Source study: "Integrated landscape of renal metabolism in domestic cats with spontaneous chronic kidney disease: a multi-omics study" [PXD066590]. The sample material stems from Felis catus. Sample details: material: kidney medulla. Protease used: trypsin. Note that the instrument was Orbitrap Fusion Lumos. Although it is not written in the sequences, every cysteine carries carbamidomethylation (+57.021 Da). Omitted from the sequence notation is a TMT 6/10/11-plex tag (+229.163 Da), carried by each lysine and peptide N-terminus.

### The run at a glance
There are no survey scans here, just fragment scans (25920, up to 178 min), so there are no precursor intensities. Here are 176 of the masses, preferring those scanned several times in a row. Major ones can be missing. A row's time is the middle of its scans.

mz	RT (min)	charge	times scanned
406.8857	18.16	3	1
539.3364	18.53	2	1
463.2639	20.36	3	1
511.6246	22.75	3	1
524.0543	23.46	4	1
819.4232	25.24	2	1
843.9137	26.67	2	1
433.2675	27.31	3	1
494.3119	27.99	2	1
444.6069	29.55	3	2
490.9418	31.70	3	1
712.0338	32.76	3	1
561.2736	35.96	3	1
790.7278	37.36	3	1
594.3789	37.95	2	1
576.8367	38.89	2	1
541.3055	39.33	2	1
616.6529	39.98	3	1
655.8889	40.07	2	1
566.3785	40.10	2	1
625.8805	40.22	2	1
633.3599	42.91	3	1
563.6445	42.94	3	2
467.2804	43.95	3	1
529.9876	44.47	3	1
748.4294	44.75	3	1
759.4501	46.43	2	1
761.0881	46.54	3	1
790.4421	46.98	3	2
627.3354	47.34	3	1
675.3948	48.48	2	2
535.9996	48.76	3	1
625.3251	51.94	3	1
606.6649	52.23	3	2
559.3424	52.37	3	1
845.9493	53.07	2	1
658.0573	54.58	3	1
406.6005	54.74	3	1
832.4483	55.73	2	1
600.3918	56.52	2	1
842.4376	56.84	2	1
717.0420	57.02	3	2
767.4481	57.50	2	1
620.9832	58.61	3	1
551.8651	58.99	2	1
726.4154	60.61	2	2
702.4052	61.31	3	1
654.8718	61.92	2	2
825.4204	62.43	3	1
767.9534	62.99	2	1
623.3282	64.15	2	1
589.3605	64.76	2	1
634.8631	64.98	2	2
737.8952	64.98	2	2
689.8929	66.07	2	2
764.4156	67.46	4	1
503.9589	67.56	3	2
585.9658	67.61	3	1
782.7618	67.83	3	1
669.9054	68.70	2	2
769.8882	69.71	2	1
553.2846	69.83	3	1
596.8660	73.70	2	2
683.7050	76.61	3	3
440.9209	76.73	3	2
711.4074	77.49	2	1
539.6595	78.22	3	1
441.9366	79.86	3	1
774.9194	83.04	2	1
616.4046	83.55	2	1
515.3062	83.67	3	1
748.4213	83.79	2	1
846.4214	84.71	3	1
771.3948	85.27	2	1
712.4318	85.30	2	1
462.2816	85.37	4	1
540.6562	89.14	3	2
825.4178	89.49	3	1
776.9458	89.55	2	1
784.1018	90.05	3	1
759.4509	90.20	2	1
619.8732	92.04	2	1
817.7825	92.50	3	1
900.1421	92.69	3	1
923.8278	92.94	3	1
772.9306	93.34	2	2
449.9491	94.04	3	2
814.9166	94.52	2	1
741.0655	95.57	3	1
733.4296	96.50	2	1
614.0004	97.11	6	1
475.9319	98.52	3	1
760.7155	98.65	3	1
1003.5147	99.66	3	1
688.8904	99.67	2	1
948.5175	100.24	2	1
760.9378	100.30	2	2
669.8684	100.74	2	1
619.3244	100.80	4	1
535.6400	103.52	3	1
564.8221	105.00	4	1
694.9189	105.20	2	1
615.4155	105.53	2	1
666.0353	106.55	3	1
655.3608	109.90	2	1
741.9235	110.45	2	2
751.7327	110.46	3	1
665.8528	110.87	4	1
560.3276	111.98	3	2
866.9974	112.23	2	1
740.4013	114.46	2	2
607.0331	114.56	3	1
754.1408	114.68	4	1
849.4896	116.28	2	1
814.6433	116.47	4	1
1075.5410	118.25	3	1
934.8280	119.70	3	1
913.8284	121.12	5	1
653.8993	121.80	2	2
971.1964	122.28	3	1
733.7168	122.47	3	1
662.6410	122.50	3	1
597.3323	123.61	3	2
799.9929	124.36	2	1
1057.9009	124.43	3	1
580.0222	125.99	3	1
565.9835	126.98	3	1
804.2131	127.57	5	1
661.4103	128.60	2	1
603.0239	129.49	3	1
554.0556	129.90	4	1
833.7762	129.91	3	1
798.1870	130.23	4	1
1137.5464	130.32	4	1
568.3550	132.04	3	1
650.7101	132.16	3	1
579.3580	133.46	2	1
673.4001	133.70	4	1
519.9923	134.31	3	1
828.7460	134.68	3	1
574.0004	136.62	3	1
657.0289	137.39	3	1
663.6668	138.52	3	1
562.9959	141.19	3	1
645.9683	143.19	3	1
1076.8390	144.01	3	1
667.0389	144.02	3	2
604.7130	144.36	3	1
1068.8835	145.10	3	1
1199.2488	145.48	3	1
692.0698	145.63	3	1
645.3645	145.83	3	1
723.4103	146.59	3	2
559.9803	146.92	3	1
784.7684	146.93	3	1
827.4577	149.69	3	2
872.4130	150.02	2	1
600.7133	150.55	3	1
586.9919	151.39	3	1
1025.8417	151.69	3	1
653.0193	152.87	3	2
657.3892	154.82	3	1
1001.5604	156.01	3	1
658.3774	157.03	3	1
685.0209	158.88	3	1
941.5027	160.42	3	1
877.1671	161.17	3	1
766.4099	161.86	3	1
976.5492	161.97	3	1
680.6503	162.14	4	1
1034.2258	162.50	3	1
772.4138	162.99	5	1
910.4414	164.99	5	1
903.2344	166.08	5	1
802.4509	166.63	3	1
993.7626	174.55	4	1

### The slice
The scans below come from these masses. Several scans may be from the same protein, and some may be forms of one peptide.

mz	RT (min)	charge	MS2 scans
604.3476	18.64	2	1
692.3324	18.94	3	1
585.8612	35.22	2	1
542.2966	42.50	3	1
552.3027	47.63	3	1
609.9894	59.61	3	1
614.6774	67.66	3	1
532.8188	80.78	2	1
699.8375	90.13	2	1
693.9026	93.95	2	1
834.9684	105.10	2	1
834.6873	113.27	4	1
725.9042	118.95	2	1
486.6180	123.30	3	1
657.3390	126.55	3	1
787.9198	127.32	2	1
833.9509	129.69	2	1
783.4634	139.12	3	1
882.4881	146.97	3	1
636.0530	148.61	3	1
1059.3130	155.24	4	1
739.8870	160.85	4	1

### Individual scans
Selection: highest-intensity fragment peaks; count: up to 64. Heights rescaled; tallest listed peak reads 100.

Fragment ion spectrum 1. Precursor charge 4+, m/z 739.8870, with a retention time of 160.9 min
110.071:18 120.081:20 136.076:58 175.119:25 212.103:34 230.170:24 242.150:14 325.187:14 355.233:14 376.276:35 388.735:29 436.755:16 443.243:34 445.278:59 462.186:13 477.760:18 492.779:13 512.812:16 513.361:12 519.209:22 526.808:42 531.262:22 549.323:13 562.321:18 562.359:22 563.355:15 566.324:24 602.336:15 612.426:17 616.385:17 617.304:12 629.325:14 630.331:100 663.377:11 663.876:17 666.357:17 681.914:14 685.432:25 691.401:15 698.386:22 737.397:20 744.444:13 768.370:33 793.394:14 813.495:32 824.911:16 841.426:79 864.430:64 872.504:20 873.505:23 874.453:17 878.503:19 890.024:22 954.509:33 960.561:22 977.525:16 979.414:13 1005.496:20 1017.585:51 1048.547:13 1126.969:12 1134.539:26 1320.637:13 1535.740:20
Sequence: DDAVPNLIQLITNSVEMHAYTVQR (0.99)
Annotated peaks: 630.33 b4+, 841.43 b6+, 136.08 immonium Y, 954.51 b7+, 768.37 y13++, 1134.54 y9+, 175.12 y1+, 230.17 intact tag, 531.26 b3+, 737.40 y6+, 1535.74 y13+, 1005.50 y8+, 110.07 immonium H, 874.45 y7+, 666.36 y5+, 824.91 y14++, 602.34 a4+, 355.23 int(LIQ), 325.19 int(PNL), 1320.64 y11+, 617.30 y10++

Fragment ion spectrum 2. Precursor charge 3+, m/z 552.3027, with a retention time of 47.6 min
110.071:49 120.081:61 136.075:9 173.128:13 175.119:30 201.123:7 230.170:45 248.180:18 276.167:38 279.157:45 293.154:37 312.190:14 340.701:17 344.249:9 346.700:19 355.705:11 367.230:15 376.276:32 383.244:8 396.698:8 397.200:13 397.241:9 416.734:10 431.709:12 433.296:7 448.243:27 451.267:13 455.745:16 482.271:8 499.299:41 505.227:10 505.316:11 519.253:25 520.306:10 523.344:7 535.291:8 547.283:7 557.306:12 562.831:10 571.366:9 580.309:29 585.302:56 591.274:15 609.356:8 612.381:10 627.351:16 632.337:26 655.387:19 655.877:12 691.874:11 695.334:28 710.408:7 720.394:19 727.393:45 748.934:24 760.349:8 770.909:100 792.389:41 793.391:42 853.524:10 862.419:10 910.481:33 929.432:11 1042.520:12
Sequence: HLETAEILGADTR (0.99)
Annotated peaks: 110.07 immonium H, 230.17 intact tag, 276.17 y2+, 910.48 b6+, 175.12 y1+, 632.34 y6+, 519.25 y5+, 346.70 b4-H2O++, 455.75 b6++, 367.23 b1+, 355.71 b4++, 609.36 b3+, 710.41 b4+

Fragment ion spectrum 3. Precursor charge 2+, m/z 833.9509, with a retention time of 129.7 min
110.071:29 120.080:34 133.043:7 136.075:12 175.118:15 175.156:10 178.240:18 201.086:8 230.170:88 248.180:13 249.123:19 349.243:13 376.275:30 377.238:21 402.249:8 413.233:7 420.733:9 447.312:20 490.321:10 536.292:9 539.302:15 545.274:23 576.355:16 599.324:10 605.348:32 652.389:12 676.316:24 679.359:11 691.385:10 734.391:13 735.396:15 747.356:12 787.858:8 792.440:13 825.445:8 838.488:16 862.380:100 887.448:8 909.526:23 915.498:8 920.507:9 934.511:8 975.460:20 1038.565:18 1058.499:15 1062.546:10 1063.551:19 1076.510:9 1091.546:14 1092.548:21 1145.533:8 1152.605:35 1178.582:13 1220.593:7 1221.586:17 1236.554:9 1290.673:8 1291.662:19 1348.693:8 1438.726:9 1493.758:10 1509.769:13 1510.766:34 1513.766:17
Sequence: unassigned

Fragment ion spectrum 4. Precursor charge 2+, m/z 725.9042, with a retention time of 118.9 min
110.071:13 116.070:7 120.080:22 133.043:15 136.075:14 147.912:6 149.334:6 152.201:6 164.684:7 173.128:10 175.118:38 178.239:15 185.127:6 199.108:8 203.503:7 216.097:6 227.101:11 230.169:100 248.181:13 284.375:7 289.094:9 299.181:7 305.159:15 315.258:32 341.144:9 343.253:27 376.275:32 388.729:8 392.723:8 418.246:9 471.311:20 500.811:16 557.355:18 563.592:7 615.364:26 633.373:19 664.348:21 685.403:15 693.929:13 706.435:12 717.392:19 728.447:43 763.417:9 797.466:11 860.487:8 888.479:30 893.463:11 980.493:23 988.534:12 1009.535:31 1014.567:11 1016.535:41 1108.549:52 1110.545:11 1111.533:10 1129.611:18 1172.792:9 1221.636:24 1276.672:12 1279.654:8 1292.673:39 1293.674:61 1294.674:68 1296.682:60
Sequence: LQSGICQLFR (0.99)
Annotated peaks: 230.17 intact tag, 1108.55 y9+, 728.45 b5+, 1016.54 b7+, 175.12 y1+, 315.26 a1+, 888.48 b6+, 343.25 b1+, 615.36 b4+, 980.49 y8+, 120.08 immonium F, 471.31 b2+, 717.39 p-NH3++, 1129.61 b8+, 305.16 y2-NH3+, 133.04 immonium C(cam), 893.46 y7+, 418.25 y3-NH3+, 860.49 a6+

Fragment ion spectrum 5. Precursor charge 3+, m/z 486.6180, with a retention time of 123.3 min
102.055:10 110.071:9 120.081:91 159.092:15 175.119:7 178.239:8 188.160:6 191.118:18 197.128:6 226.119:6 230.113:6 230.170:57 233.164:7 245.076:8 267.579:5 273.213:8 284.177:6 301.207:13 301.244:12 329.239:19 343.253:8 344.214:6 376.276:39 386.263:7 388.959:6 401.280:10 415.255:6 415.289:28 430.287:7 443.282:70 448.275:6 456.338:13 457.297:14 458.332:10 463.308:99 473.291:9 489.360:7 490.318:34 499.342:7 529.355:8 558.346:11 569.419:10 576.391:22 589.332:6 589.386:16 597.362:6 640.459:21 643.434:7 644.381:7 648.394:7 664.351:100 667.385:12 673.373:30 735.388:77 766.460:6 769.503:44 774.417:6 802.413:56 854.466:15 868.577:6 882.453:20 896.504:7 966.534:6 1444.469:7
Sequence: AFTDAFLSK (0.99)
Annotated peaks: 664.35 b4+, 463.31 y2+, 120.08 immonium F, 735.39 b5+, 230.17 intact tag, 376.28 y1+, 576.39 y3+, 882.45 b6+, 854.47 a6+, 301.21 b1+, 273.21 a1+, 448.28 b2+

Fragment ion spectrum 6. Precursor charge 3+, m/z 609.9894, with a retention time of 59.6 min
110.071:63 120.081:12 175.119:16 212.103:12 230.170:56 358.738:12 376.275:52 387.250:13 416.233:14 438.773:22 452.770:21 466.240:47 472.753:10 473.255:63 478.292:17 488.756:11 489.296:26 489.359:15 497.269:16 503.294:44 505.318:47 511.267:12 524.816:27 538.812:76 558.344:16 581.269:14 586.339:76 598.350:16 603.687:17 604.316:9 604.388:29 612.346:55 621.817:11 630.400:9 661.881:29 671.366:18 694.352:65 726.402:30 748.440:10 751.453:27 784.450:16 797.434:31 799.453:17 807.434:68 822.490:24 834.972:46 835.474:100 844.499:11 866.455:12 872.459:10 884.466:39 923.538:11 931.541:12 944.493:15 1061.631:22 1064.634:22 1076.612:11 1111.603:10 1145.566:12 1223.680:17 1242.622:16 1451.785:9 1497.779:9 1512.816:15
Sequence: NEIPNSHILDQYR (0.99)
Annotated peaks: 586.34 b3+, 807.43 y6+, 694.35 y5+, 473.26 b2+, 110.07 immonium H, 230.17 intact tag, 466.24 y3+, 884.47 b6+, 797.43 b5+, 175.12 y1+, 1242.62 y10+, 558.34 a3+, 944.49 y7+, 581.27 y4+, 866.46 b6-H2O+, 1145.57 y9+, 511.27 b7++, 621.82 y10++, 472.75 y7++, 604.32 p-NH3+++
Apparently also in the isolation window: KEGMTAFVEK, 3+, precursor 609.69. Ions: 376.28 y1+, 505.32 y2+, 604.39 y3+, 751.45 y4+, 822.49 y5+, 923.54 y6+, 1076.61 b6+, 1111.60 y8+, 1223.68 b7+

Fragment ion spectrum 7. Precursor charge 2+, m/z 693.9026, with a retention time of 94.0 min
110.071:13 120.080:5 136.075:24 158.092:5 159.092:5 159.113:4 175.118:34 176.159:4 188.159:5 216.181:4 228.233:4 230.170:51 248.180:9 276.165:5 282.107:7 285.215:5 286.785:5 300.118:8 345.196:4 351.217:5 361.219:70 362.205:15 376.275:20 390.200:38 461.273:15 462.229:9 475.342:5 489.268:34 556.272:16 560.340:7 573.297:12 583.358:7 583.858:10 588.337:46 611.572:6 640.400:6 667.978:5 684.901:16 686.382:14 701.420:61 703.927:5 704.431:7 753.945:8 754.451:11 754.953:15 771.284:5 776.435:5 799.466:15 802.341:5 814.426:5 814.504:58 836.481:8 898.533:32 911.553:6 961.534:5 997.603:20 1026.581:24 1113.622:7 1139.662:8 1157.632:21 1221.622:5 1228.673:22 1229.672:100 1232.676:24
Sequence: CVVILPDSVR (0.99)
Annotated peaks: 361.22 y3+, 701.42 b4+, 814.50 b5+, 230.17 intact tag, 588.34 b3+, 390.20 b1+, 489.27 b2+, 175.12 y1+, 898.53 y8+, 1026.58 b7+, 997.60 y9+, 684.90 p-H2O++, 556.27 y5-NH3+, 461.27 a2+, 799.47 y7+, 362.21 a1+, 686.38 y6+, 573.30 y5+, 300.12 int(PDS), 560.34 a3+, 1113.62 b8+, 282.11 int(PDS-H2O), 911.55 b6+, 158.09 y1-NH3+

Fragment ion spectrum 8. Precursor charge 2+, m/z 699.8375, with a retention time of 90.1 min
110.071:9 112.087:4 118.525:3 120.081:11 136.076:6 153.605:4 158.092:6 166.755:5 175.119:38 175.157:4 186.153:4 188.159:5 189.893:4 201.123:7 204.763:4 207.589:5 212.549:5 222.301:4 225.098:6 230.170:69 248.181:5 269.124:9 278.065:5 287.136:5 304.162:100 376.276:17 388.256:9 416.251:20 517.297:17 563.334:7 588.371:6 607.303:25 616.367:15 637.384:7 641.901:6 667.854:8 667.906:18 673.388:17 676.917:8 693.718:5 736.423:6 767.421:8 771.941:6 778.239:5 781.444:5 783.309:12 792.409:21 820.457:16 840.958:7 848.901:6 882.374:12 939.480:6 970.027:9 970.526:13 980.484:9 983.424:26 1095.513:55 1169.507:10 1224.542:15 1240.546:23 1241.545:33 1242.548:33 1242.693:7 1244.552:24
Sequence: WTVGFCDER (0.99)
Annotated peaks: 304.16 y2+, 230.17 intact tag, 1095.51 b7+, 175.12 y1+, 983.42 y8+, 416.25 b1+, 673.39 b4+, 517.30 b2+, 820.46 b5+, 616.37 b3+, 783.31 y6+, 882.37 y7+, 120.08 immonium F, 388.26 a1+, 980.48 b6+, 201.12 int(TV), 588.37 a3+, 158.09 y1-NH3+, 287.14 y2-NH3+, 112.09 immonium R-NH3

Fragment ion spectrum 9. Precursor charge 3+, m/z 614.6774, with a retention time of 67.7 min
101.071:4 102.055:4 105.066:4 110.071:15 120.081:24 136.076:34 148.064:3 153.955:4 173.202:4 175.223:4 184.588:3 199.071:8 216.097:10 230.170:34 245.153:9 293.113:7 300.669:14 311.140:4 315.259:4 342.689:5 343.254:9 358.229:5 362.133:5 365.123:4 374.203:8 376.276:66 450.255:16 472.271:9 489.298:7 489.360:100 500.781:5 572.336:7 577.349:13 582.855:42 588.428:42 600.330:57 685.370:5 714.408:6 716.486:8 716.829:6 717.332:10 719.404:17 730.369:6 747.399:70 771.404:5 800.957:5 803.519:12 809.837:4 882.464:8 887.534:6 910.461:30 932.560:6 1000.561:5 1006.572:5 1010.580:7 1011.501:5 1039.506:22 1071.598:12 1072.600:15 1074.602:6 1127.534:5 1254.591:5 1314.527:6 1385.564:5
Sequence: QNQFYESQVIK (0.99)
Annotated peaks: 489.36 y2+, 747.40 b4+, 376.28 y1+, 600.33 b3+, 588.43 y3+, 230.17 intact tag, 136.08 immonium Y, 910.46 b5+, 120.08 immonium F, 1039.51 b6+, 719.40 a4+, 803.52 y5+, 216.10 int(SQ), 472.27 b2+, 716.49 y4+, 882.46 a5+, 293.11 int(YE), 572.34 a3+, 932.56 y6+, 730.37 b4-NH3+, 358.23 b1+, 1254.59 b8+, 101.07 immonium Q, 311.14 int(FY), 102.06 immonium E

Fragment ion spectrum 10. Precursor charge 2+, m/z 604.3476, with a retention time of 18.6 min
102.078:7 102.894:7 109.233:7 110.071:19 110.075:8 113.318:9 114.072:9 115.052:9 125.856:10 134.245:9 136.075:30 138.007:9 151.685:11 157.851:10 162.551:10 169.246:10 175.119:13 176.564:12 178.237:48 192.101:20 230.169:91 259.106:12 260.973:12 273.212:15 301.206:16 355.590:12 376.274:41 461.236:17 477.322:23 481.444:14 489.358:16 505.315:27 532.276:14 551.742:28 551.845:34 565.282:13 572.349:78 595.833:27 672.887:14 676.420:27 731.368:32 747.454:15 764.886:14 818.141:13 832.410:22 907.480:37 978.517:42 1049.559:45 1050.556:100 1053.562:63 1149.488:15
Sequence: ACAAQTK (0.99)
Annotated peaks: 230.17 intact tag, 376.27 y1+, 907.48 y6+, 731.37 b5+, 676.42 y4+, 595.83 p-NH3++, 477.32 y2+, 832.41 b6+, 461.24 b2+, 301.21 b1+, 273.21 a1+, 747.45 y5+, 532.28 b3+

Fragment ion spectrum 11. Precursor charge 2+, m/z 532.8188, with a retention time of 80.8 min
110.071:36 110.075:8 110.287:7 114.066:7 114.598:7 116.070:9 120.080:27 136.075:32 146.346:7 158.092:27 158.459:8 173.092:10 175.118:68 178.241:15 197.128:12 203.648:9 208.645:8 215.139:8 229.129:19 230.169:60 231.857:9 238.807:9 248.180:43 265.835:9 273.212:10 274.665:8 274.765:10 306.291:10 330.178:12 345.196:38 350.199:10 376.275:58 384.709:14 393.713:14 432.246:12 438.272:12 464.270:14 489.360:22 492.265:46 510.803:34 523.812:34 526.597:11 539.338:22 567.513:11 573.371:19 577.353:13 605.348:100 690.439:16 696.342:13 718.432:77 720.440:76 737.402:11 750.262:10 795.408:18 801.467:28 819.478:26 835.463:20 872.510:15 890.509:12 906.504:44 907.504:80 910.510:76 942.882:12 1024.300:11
Sequence: DFLLTAR (0.98)
Annotated peaks: 605.35 b3+, 718.43 b4+, 720.44 y6+, 175.12 y1+, 230.17 intact tag, 492.27 b2+, 345.20 b1+, 523.81 p-H2O++, 801.47 b5-H2O+, 158.09 y1-NH3+, 120.08 immonium F, 819.48 b5+, 229.13 y2-NH3+, 573.37 y5+, 690.44 a4+, 872.51 b6-H2O+, 464.27 a2+, 577.35 a3+, 197.13 int(LT-H2O), 330.18 y3-NH3+, 890.51 b6+, 173.09 int(TA), 215.14 int(LT)

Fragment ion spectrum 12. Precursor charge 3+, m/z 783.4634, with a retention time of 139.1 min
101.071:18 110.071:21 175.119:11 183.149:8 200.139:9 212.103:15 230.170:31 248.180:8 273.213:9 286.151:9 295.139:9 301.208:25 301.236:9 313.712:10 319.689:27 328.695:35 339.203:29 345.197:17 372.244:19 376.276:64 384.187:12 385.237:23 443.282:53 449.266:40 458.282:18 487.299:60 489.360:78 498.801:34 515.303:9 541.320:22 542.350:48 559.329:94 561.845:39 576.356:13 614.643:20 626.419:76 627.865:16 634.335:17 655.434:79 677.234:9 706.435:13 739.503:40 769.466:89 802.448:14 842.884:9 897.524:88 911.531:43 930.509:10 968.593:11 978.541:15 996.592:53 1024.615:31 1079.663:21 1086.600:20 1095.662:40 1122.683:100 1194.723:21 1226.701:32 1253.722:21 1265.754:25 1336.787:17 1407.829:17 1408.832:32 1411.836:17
Sequence: DITPLQVVMPNTALHLK (0.99)
Annotated peaks: 1122.68 y8+, 559.33 b3+, 769.47 b5+, 897.52 b6+, 489.36 y2+, 626.42 y3+, 376.28 y1+, 996.59 b7+, 739.50 y4+, 1095.66 b8+, 561.85 y8++, 1226.70 b9+, 230.17 intact tag, 339.20 int(PLQ), 541.32 b3-H2O+, 110.07 immonium H, 1253.72 y9+, 458.28 b2+, 101.07 immonium Q, 345.20 b1+, 634.34 int(PNTALH), 212.10 int(PN), 978.54 b16-NH3++, 384.19 int(PNTA), 968.59 a7+, 313.71 y3++, 930.51 b15++

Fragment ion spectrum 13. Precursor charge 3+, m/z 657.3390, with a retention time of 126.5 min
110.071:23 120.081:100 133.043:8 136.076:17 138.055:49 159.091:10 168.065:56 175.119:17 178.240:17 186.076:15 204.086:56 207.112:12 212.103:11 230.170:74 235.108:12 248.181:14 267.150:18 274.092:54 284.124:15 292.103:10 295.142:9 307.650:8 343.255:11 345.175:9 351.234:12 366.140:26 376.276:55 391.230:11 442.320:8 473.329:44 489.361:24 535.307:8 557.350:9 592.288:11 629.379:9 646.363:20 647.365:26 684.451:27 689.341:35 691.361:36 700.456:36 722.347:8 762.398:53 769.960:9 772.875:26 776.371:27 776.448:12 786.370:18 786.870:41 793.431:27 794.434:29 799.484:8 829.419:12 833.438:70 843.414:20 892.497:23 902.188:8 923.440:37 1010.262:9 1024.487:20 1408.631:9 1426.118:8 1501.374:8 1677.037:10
Sequence: AQFDAALTFSPSQMAR (0.99)
Annotated peaks: 120.08 immonium F, 230.17 intact tag, 833.44 b6+, 762.40 b5+, 923.44 y8+, 691.36 b4+, 689.34 y6+, 776.37 y7+, 1024.49 y9+, 175.12 y1+, 592.29 y5+, 345.18 y6++
Apparently also in the isolation window: LSSEFVFNNPNIK, 3+, precursor 656.37. Ions: 376.28 y1+, 489.36 y2+, 646.36 b4+, 700.46 y4+, 793.43 b5+, 892.50 b6+

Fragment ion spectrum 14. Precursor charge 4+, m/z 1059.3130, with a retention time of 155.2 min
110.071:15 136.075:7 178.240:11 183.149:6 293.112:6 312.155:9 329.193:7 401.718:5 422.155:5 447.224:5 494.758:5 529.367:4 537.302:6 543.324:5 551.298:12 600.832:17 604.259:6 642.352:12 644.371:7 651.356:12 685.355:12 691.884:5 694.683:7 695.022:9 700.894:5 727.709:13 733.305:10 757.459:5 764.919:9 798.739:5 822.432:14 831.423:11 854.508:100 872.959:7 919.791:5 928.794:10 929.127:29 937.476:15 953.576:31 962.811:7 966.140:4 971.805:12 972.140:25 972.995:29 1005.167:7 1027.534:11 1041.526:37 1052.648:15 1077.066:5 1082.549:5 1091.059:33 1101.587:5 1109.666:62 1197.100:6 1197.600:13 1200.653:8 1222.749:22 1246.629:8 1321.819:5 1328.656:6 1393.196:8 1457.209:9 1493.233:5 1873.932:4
Sequence: RTGEEWLVTVQDTEAHVPDVYEEVLGVVPITTLGPR (0.99)
Annotated peaks: 854.51 y8+, 1109.67 y11+, 1041.53 b16++, 1091.06 b17++, 953.58 y9+, 973.00 b15++, 929.13 b22+++ iso1, 972.14 b23+++ iso1, 1222.75 y12+, 600.83 b8++, 937.48 b14++, 110.07 immonium H, 1052.65 y10+, 822.43 b12++, 727.71 b17+++, 1197.60 b19++ iso1, 971.81 b23+++, 651.36 b9++, 642.35 b9-H2O++, 551.30 b7++, 831.42 b20+++, 733.31 int(PDVYEE), 928.79 b22+++, 1457.21 b23++, 695.02 b16+++ iso1, 764.92 b11++, 312.16 int(VPD), 1200.65 b8+, 1246.63 b20++, 644.37 y6+, 872.96 b13++, 329.19 y3+, 694.68 b16+++, 136.08 immonium Y, 1197.10 b19++, 293.11 int(YE), 604.26 int(PDVYE), 1082.55 b17-NH3++, 422.16 int(YEE), 1321.82 y13+, 1101.59 b7+, 757.46 y7+, 494.76 b6++, 401.72 b5++, 700.89 b10++, 543.32 y5+, 691.88 b10-H2O++, 1873.93 b14+

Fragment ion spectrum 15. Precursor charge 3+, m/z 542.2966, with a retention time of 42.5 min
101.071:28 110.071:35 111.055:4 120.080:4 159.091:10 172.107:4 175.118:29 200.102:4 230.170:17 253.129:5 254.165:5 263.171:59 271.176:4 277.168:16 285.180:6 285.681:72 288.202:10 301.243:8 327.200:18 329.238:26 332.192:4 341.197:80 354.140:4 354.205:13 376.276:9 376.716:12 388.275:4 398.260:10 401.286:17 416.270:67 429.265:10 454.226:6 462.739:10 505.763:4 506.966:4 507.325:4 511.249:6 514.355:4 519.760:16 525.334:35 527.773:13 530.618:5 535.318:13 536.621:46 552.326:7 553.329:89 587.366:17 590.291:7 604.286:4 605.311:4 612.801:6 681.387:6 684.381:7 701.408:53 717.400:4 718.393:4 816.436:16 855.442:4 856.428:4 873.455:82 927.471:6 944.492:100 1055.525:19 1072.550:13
Sequence: VSHQAGDNWLIR (0.99)
Annotated peaks: 944.49 y8+, 553.33 b3+, 873.46 y7+, 341.20 b4++, 416.27 b2+, 701.41 y5+, 536.62 p-NH3+++, 110.07 immonium H, 525.33 a3+, 175.12 y1+, 101.07 immonium Q, 329.24 b1+, 1055.53 y9-NH3+, 230.17 intact tag, 587.37 y4+, 401.29 y3+, 277.17 b3++, 816.44 y6+, 519.76 b8++, 527.77 y9-H2O++, 535.32 b3-H2O+, 1072.55 y9+, 376.72 b5++, 462.74 b7++, 288.20 y2+, 398.26 b2-H2O+, 159.09 immonium W, 301.24 a1+, 684.38 y5-NH3+, 927.47 y8-NH3+, 511.25 b8-NH3++, 454.23 b7-NH3++, 612.80 b9++, 681.39 b4+, 856.43 y7-NH3+, 388.28 a2+, 604.29 b9-NH3++, 605.31 y10++, 172.11 int(QA-CO), 332.19 b4-H2O++, 271.18 y2-NH3+, 200.10 int(QA), 855.44 y7-H2O+

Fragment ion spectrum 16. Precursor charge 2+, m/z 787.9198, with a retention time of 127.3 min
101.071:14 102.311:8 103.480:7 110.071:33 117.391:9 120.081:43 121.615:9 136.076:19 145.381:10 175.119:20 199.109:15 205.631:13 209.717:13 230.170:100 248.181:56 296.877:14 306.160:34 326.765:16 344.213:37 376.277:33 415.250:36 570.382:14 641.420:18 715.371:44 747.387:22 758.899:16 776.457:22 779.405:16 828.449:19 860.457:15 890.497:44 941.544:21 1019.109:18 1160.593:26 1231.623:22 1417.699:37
Sequence: NAWNIIQAEMR (0.99)
Annotated peaks: 230.17 intact tag, 715.37 b4+, 344.21 b1+, 415.25 b2+, 306.16 y2+, 1160.59 y9+, 747.39 y6+, 1231.62 y10+, 941.54 b6+, 175.12 y1+, 828.45 b5+, 779.41 p-NH3++, 860.46 y7+, 101.07 immonium Q

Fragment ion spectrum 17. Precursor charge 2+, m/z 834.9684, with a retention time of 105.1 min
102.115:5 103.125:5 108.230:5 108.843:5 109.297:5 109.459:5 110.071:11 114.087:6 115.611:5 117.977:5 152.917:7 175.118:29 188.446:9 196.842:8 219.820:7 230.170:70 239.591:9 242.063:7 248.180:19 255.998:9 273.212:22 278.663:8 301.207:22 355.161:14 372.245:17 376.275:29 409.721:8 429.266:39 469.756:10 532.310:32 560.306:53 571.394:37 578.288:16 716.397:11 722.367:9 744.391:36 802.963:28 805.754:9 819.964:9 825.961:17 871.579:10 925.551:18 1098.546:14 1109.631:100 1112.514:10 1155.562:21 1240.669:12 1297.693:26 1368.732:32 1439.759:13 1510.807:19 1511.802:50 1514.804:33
Sequence: AAGMPSPQEGLLLR (0.99)
Annotated peaks: 1109.63 y10+, 230.17 intact tag, 560.31 b4+, 429.27 b3+, 571.39 y5+, 744.39 b6+, 532.31 a4+, 1368.73 y13+, 175.12 y1+, 1297.69 y12+, 301.21 b1+, 273.21 a1+, 1155.56 b10+, 925.55 y8+, 372.25 b2+, 825.96 p-H2O++, 1098.55 b9+, 355.16 int(PQE), 1240.67 y11+, 716.40 a6+

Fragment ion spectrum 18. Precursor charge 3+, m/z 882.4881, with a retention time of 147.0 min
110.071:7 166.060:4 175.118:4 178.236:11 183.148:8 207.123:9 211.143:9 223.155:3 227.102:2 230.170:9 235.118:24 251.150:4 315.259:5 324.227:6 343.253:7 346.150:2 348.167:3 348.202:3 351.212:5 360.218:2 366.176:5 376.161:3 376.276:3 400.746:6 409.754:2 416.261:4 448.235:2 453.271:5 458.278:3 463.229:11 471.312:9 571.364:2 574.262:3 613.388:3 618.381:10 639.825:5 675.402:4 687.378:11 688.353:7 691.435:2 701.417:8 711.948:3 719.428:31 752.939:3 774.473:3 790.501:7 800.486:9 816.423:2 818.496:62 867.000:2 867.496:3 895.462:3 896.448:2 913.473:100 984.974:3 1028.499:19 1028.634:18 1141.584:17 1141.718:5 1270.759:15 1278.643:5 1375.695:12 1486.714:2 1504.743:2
Sequence: IQFTVPLLEPHLDPEAAEQIR (0.99)
Annotated peaks: 913.47 y8+, 818.50 b5+, 719.43 b4+, 235.12 int(PH), 1028.50 y9+, 1028.63 b7+, 1141.58 y10+, 1270.76 b9+, 1375.70 y12+, 687.38 y6+, 463.23 int(PHLD), 618.38 b3+, 800.49 b5-H2O+, 230.17 intact tag, 211.14 int(PL), 207.12 int(PH-CO), 471.31 b2+, 183.15 int(PL-CO), 701.42 b4-H2O+, 790.50 a5+, 110.07 immonium H, 688.35 y12++, 343.25 b1+, 324.23 int(PLL), 1141.72 b8+, 639.83 y11++, 453.27 int(PLLE), 1278.64 y11+, 366.18 int(HLD), 315.26 a1+, 175.12 y1+, 416.26 y3+, 251.15 int(HL), 348.20 int(PHL), 752.94 b11++, 223.16 int(HL-CO), 895.46 y8-H2O+, 867.50 b13++ iso1, 816.42 y7+, 448.24 y8-H2O++, 1504.74 y13+, 867.00 b13++, 691.44 a4+, 896.45 y8-NH3+, 1486.71 y13-H2O+, 227.10 int(EP)

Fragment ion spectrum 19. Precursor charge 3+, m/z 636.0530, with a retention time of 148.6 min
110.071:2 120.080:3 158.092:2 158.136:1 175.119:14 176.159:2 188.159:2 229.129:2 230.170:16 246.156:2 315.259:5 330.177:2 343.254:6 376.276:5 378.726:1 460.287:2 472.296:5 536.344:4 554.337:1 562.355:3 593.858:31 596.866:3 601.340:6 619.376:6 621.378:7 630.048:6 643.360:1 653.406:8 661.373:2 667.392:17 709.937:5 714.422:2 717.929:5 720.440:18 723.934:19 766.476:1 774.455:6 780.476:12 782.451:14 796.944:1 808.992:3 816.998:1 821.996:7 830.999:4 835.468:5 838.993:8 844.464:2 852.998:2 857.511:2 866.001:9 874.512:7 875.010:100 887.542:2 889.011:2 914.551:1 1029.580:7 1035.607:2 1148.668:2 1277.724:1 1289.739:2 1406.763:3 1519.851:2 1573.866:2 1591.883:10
Sequence: IEEIKDFLLTAR (0.99)
Annotated peaks: 593.86 b6++, 723.93 b8++, 720.44 y6+, 667.39 b7++, 230.17 intact tag, 782.45 y11++, 175.12 y1+, 780.48 b9++, 653.41 y9++, 822.00 b10-H2O++, 601.34 b3+, 343.25 b1+, 630.05 p-H2O+++, 717.93 y10++, 472.30 b2+, 315.26 a1+, 835.47 y7+, 831.00 b10++, 536.34 b5++, 120.08 immonium F, 596.87 y8++, 714.42 b4+, 158.09 y1-NH3+, 330.18 y3-NH3+, 229.13 y2-NH3+, 246.16 y2+, 857.51 b11-H2O++, 460.29 y4+

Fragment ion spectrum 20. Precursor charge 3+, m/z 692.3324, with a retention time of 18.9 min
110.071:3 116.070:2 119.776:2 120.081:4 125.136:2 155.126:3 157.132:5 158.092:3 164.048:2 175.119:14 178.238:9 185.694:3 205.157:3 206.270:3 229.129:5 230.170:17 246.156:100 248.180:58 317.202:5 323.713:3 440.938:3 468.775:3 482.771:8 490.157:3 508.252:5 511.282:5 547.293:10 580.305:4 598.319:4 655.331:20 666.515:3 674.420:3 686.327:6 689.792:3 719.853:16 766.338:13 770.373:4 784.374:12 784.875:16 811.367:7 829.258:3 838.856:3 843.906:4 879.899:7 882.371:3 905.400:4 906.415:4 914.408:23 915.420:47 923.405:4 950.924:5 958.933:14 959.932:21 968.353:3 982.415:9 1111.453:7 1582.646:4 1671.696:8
Sequence: no confident match

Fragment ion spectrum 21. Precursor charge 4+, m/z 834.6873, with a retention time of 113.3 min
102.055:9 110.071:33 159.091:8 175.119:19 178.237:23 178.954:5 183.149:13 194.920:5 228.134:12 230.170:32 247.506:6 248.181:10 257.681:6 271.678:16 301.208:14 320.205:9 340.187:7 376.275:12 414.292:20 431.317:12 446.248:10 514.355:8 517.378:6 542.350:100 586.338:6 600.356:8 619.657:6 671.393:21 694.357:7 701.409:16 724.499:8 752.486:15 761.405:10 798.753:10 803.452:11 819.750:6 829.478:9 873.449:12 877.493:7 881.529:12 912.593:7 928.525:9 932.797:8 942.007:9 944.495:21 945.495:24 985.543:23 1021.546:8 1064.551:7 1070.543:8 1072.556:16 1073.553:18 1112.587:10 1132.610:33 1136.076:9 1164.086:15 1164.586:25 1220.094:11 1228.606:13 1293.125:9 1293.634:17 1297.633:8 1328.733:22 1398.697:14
Relative to scan 15, this peptide measures about 1710.85 Da heavier. The peaks in common include that scan's y1+, y5+, y7+, y8+ and y9+.
Sequence: ALQPLEEGEEEEKVSHQAGDNWLIR (0.90)
Annotated peaks: 542.35 b3+, 110.07 immonium H, 230.17 intact tag, 945.50 y8+ iso1, 944.50 y8+, 414.29 b2+, 175.12 y1+, 1073.55 y9+ iso1, 1072.56 y9+, 701.41 y5+, 752.49 b5+, 301.21 b1+, 873.45 y7+, 881.53 b6+, 1112.59 p+++, 102.06 immonium E, 514.36 a3+, 1070.54 y16++, 159.09 immonium W, 340.19 int(PLE)

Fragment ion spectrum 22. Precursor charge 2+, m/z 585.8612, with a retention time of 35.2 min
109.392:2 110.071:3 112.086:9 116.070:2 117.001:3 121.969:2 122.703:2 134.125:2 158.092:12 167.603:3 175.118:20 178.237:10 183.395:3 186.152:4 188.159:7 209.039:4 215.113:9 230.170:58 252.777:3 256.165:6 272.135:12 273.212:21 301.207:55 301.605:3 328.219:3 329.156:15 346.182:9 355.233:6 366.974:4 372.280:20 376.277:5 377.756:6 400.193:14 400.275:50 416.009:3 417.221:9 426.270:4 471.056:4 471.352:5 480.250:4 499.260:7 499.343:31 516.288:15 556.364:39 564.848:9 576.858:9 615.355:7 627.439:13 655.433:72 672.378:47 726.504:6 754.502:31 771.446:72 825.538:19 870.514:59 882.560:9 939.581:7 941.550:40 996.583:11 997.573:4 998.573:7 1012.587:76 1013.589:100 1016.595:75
Sequence: AVVGVVAGGGR (0.99)
Annotated peaks: 771.45 y9+, 655.43 b5+, 870.51 y10+, 230.17 intact tag, 301.21 b1+, 400.28 b2+, 672.38 y8+, 556.36 b4+, 754.50 b6+, 499.34 b3+, 273.21 a1+, 175.12 y1+, 372.28 a2+, 825.54 b7+, 516.29 y6+, 329.16 y4-NH3+, 400.19 y5-NH3+, 627.44 a5+, 272.14 y3-NH3+, 158.09 y1-NH3+, 215.11 y2-NH3+, 417.22 y5+, 882.56 b8+, 112.09 immonium R-NH3, 346.18 y4+, 576.86 p-H2O++, 939.58 b9+, 615.36 y7+, 499.26 y6-NH3+, 355.23 int(VVGV), 256.17 int(VVG), 726.50 a6+, 471.35 a3+

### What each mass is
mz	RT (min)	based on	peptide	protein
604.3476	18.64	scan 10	ACAAQTK	PSMC3
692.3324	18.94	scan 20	unassigned	-
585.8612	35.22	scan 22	AVVGVVAGGGR	Large ribosomal subunit protein uL2 (A0ABI7VUD8)
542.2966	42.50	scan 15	VSHQAGDNWLIR	MVP
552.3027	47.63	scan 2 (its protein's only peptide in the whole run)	HLETAEILGADTR	ADHFE1 (rests on one peptide)
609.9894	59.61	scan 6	NEIPNSHILDQYR	CBS
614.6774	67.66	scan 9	QNQFYESQVIK	HNRNPUL1
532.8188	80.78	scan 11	DFLLTAR	RPL38
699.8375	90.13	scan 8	WTVGFCDER	PGLS
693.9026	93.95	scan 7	CVVILPDSVR	CBS
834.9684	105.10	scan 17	AAGMPSPQEGLLLR	MVP
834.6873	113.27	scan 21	ALQPLEEGEEEEKVSHQAGDNWLIR	MVP
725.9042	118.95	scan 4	LQSGICQLFR	DARS1
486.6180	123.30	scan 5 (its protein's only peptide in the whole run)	AFTDAFLSK	CD38 (rests on one peptide)
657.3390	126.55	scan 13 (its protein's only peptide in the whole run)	AQFDAALTFSPSQMAR	ARSA (rests on one peptide)
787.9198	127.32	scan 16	NAWNIIQAEMR	TSPAN9
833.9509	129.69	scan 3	unassigned	-
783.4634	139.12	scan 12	DITPLQVVMPNTALHLK	MVP
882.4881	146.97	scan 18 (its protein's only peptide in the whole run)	IQFTVPLLEPHLDPEAAEQIR	PPP1R1A (rests on one peptide)
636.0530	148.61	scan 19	IEEIKDFLLTAR	RPL38
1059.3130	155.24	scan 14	RTGEEWLVTVQDTEAHVPDVYEEVLGVVPITTLGPR	MVP
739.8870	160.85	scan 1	DDAVPNLIQLITNSVEMHAYTVQR	AP1G1

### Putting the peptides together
- Scans 6 and 7: 2 peptides of Cystathionine beta-synthase (CBS, A0ABI7ZK01). These scans cover residues 451-463 and 609-618 of its 830 residues.
- Scans 11 and 19: 2 peptides of Large ribosomal subunit protein eL38 (RPL38, A0ABI8A8M0). These scans cover residues 5-16 of its 67 residues.
- Scans 12, 14, 15, 17 and 21: 5 peptides of Major vault protein (MVP, A0ABI7ZBV4). These scans cover residues 108-124, 244-279, 336-360 and 862-875 of its 890 residues.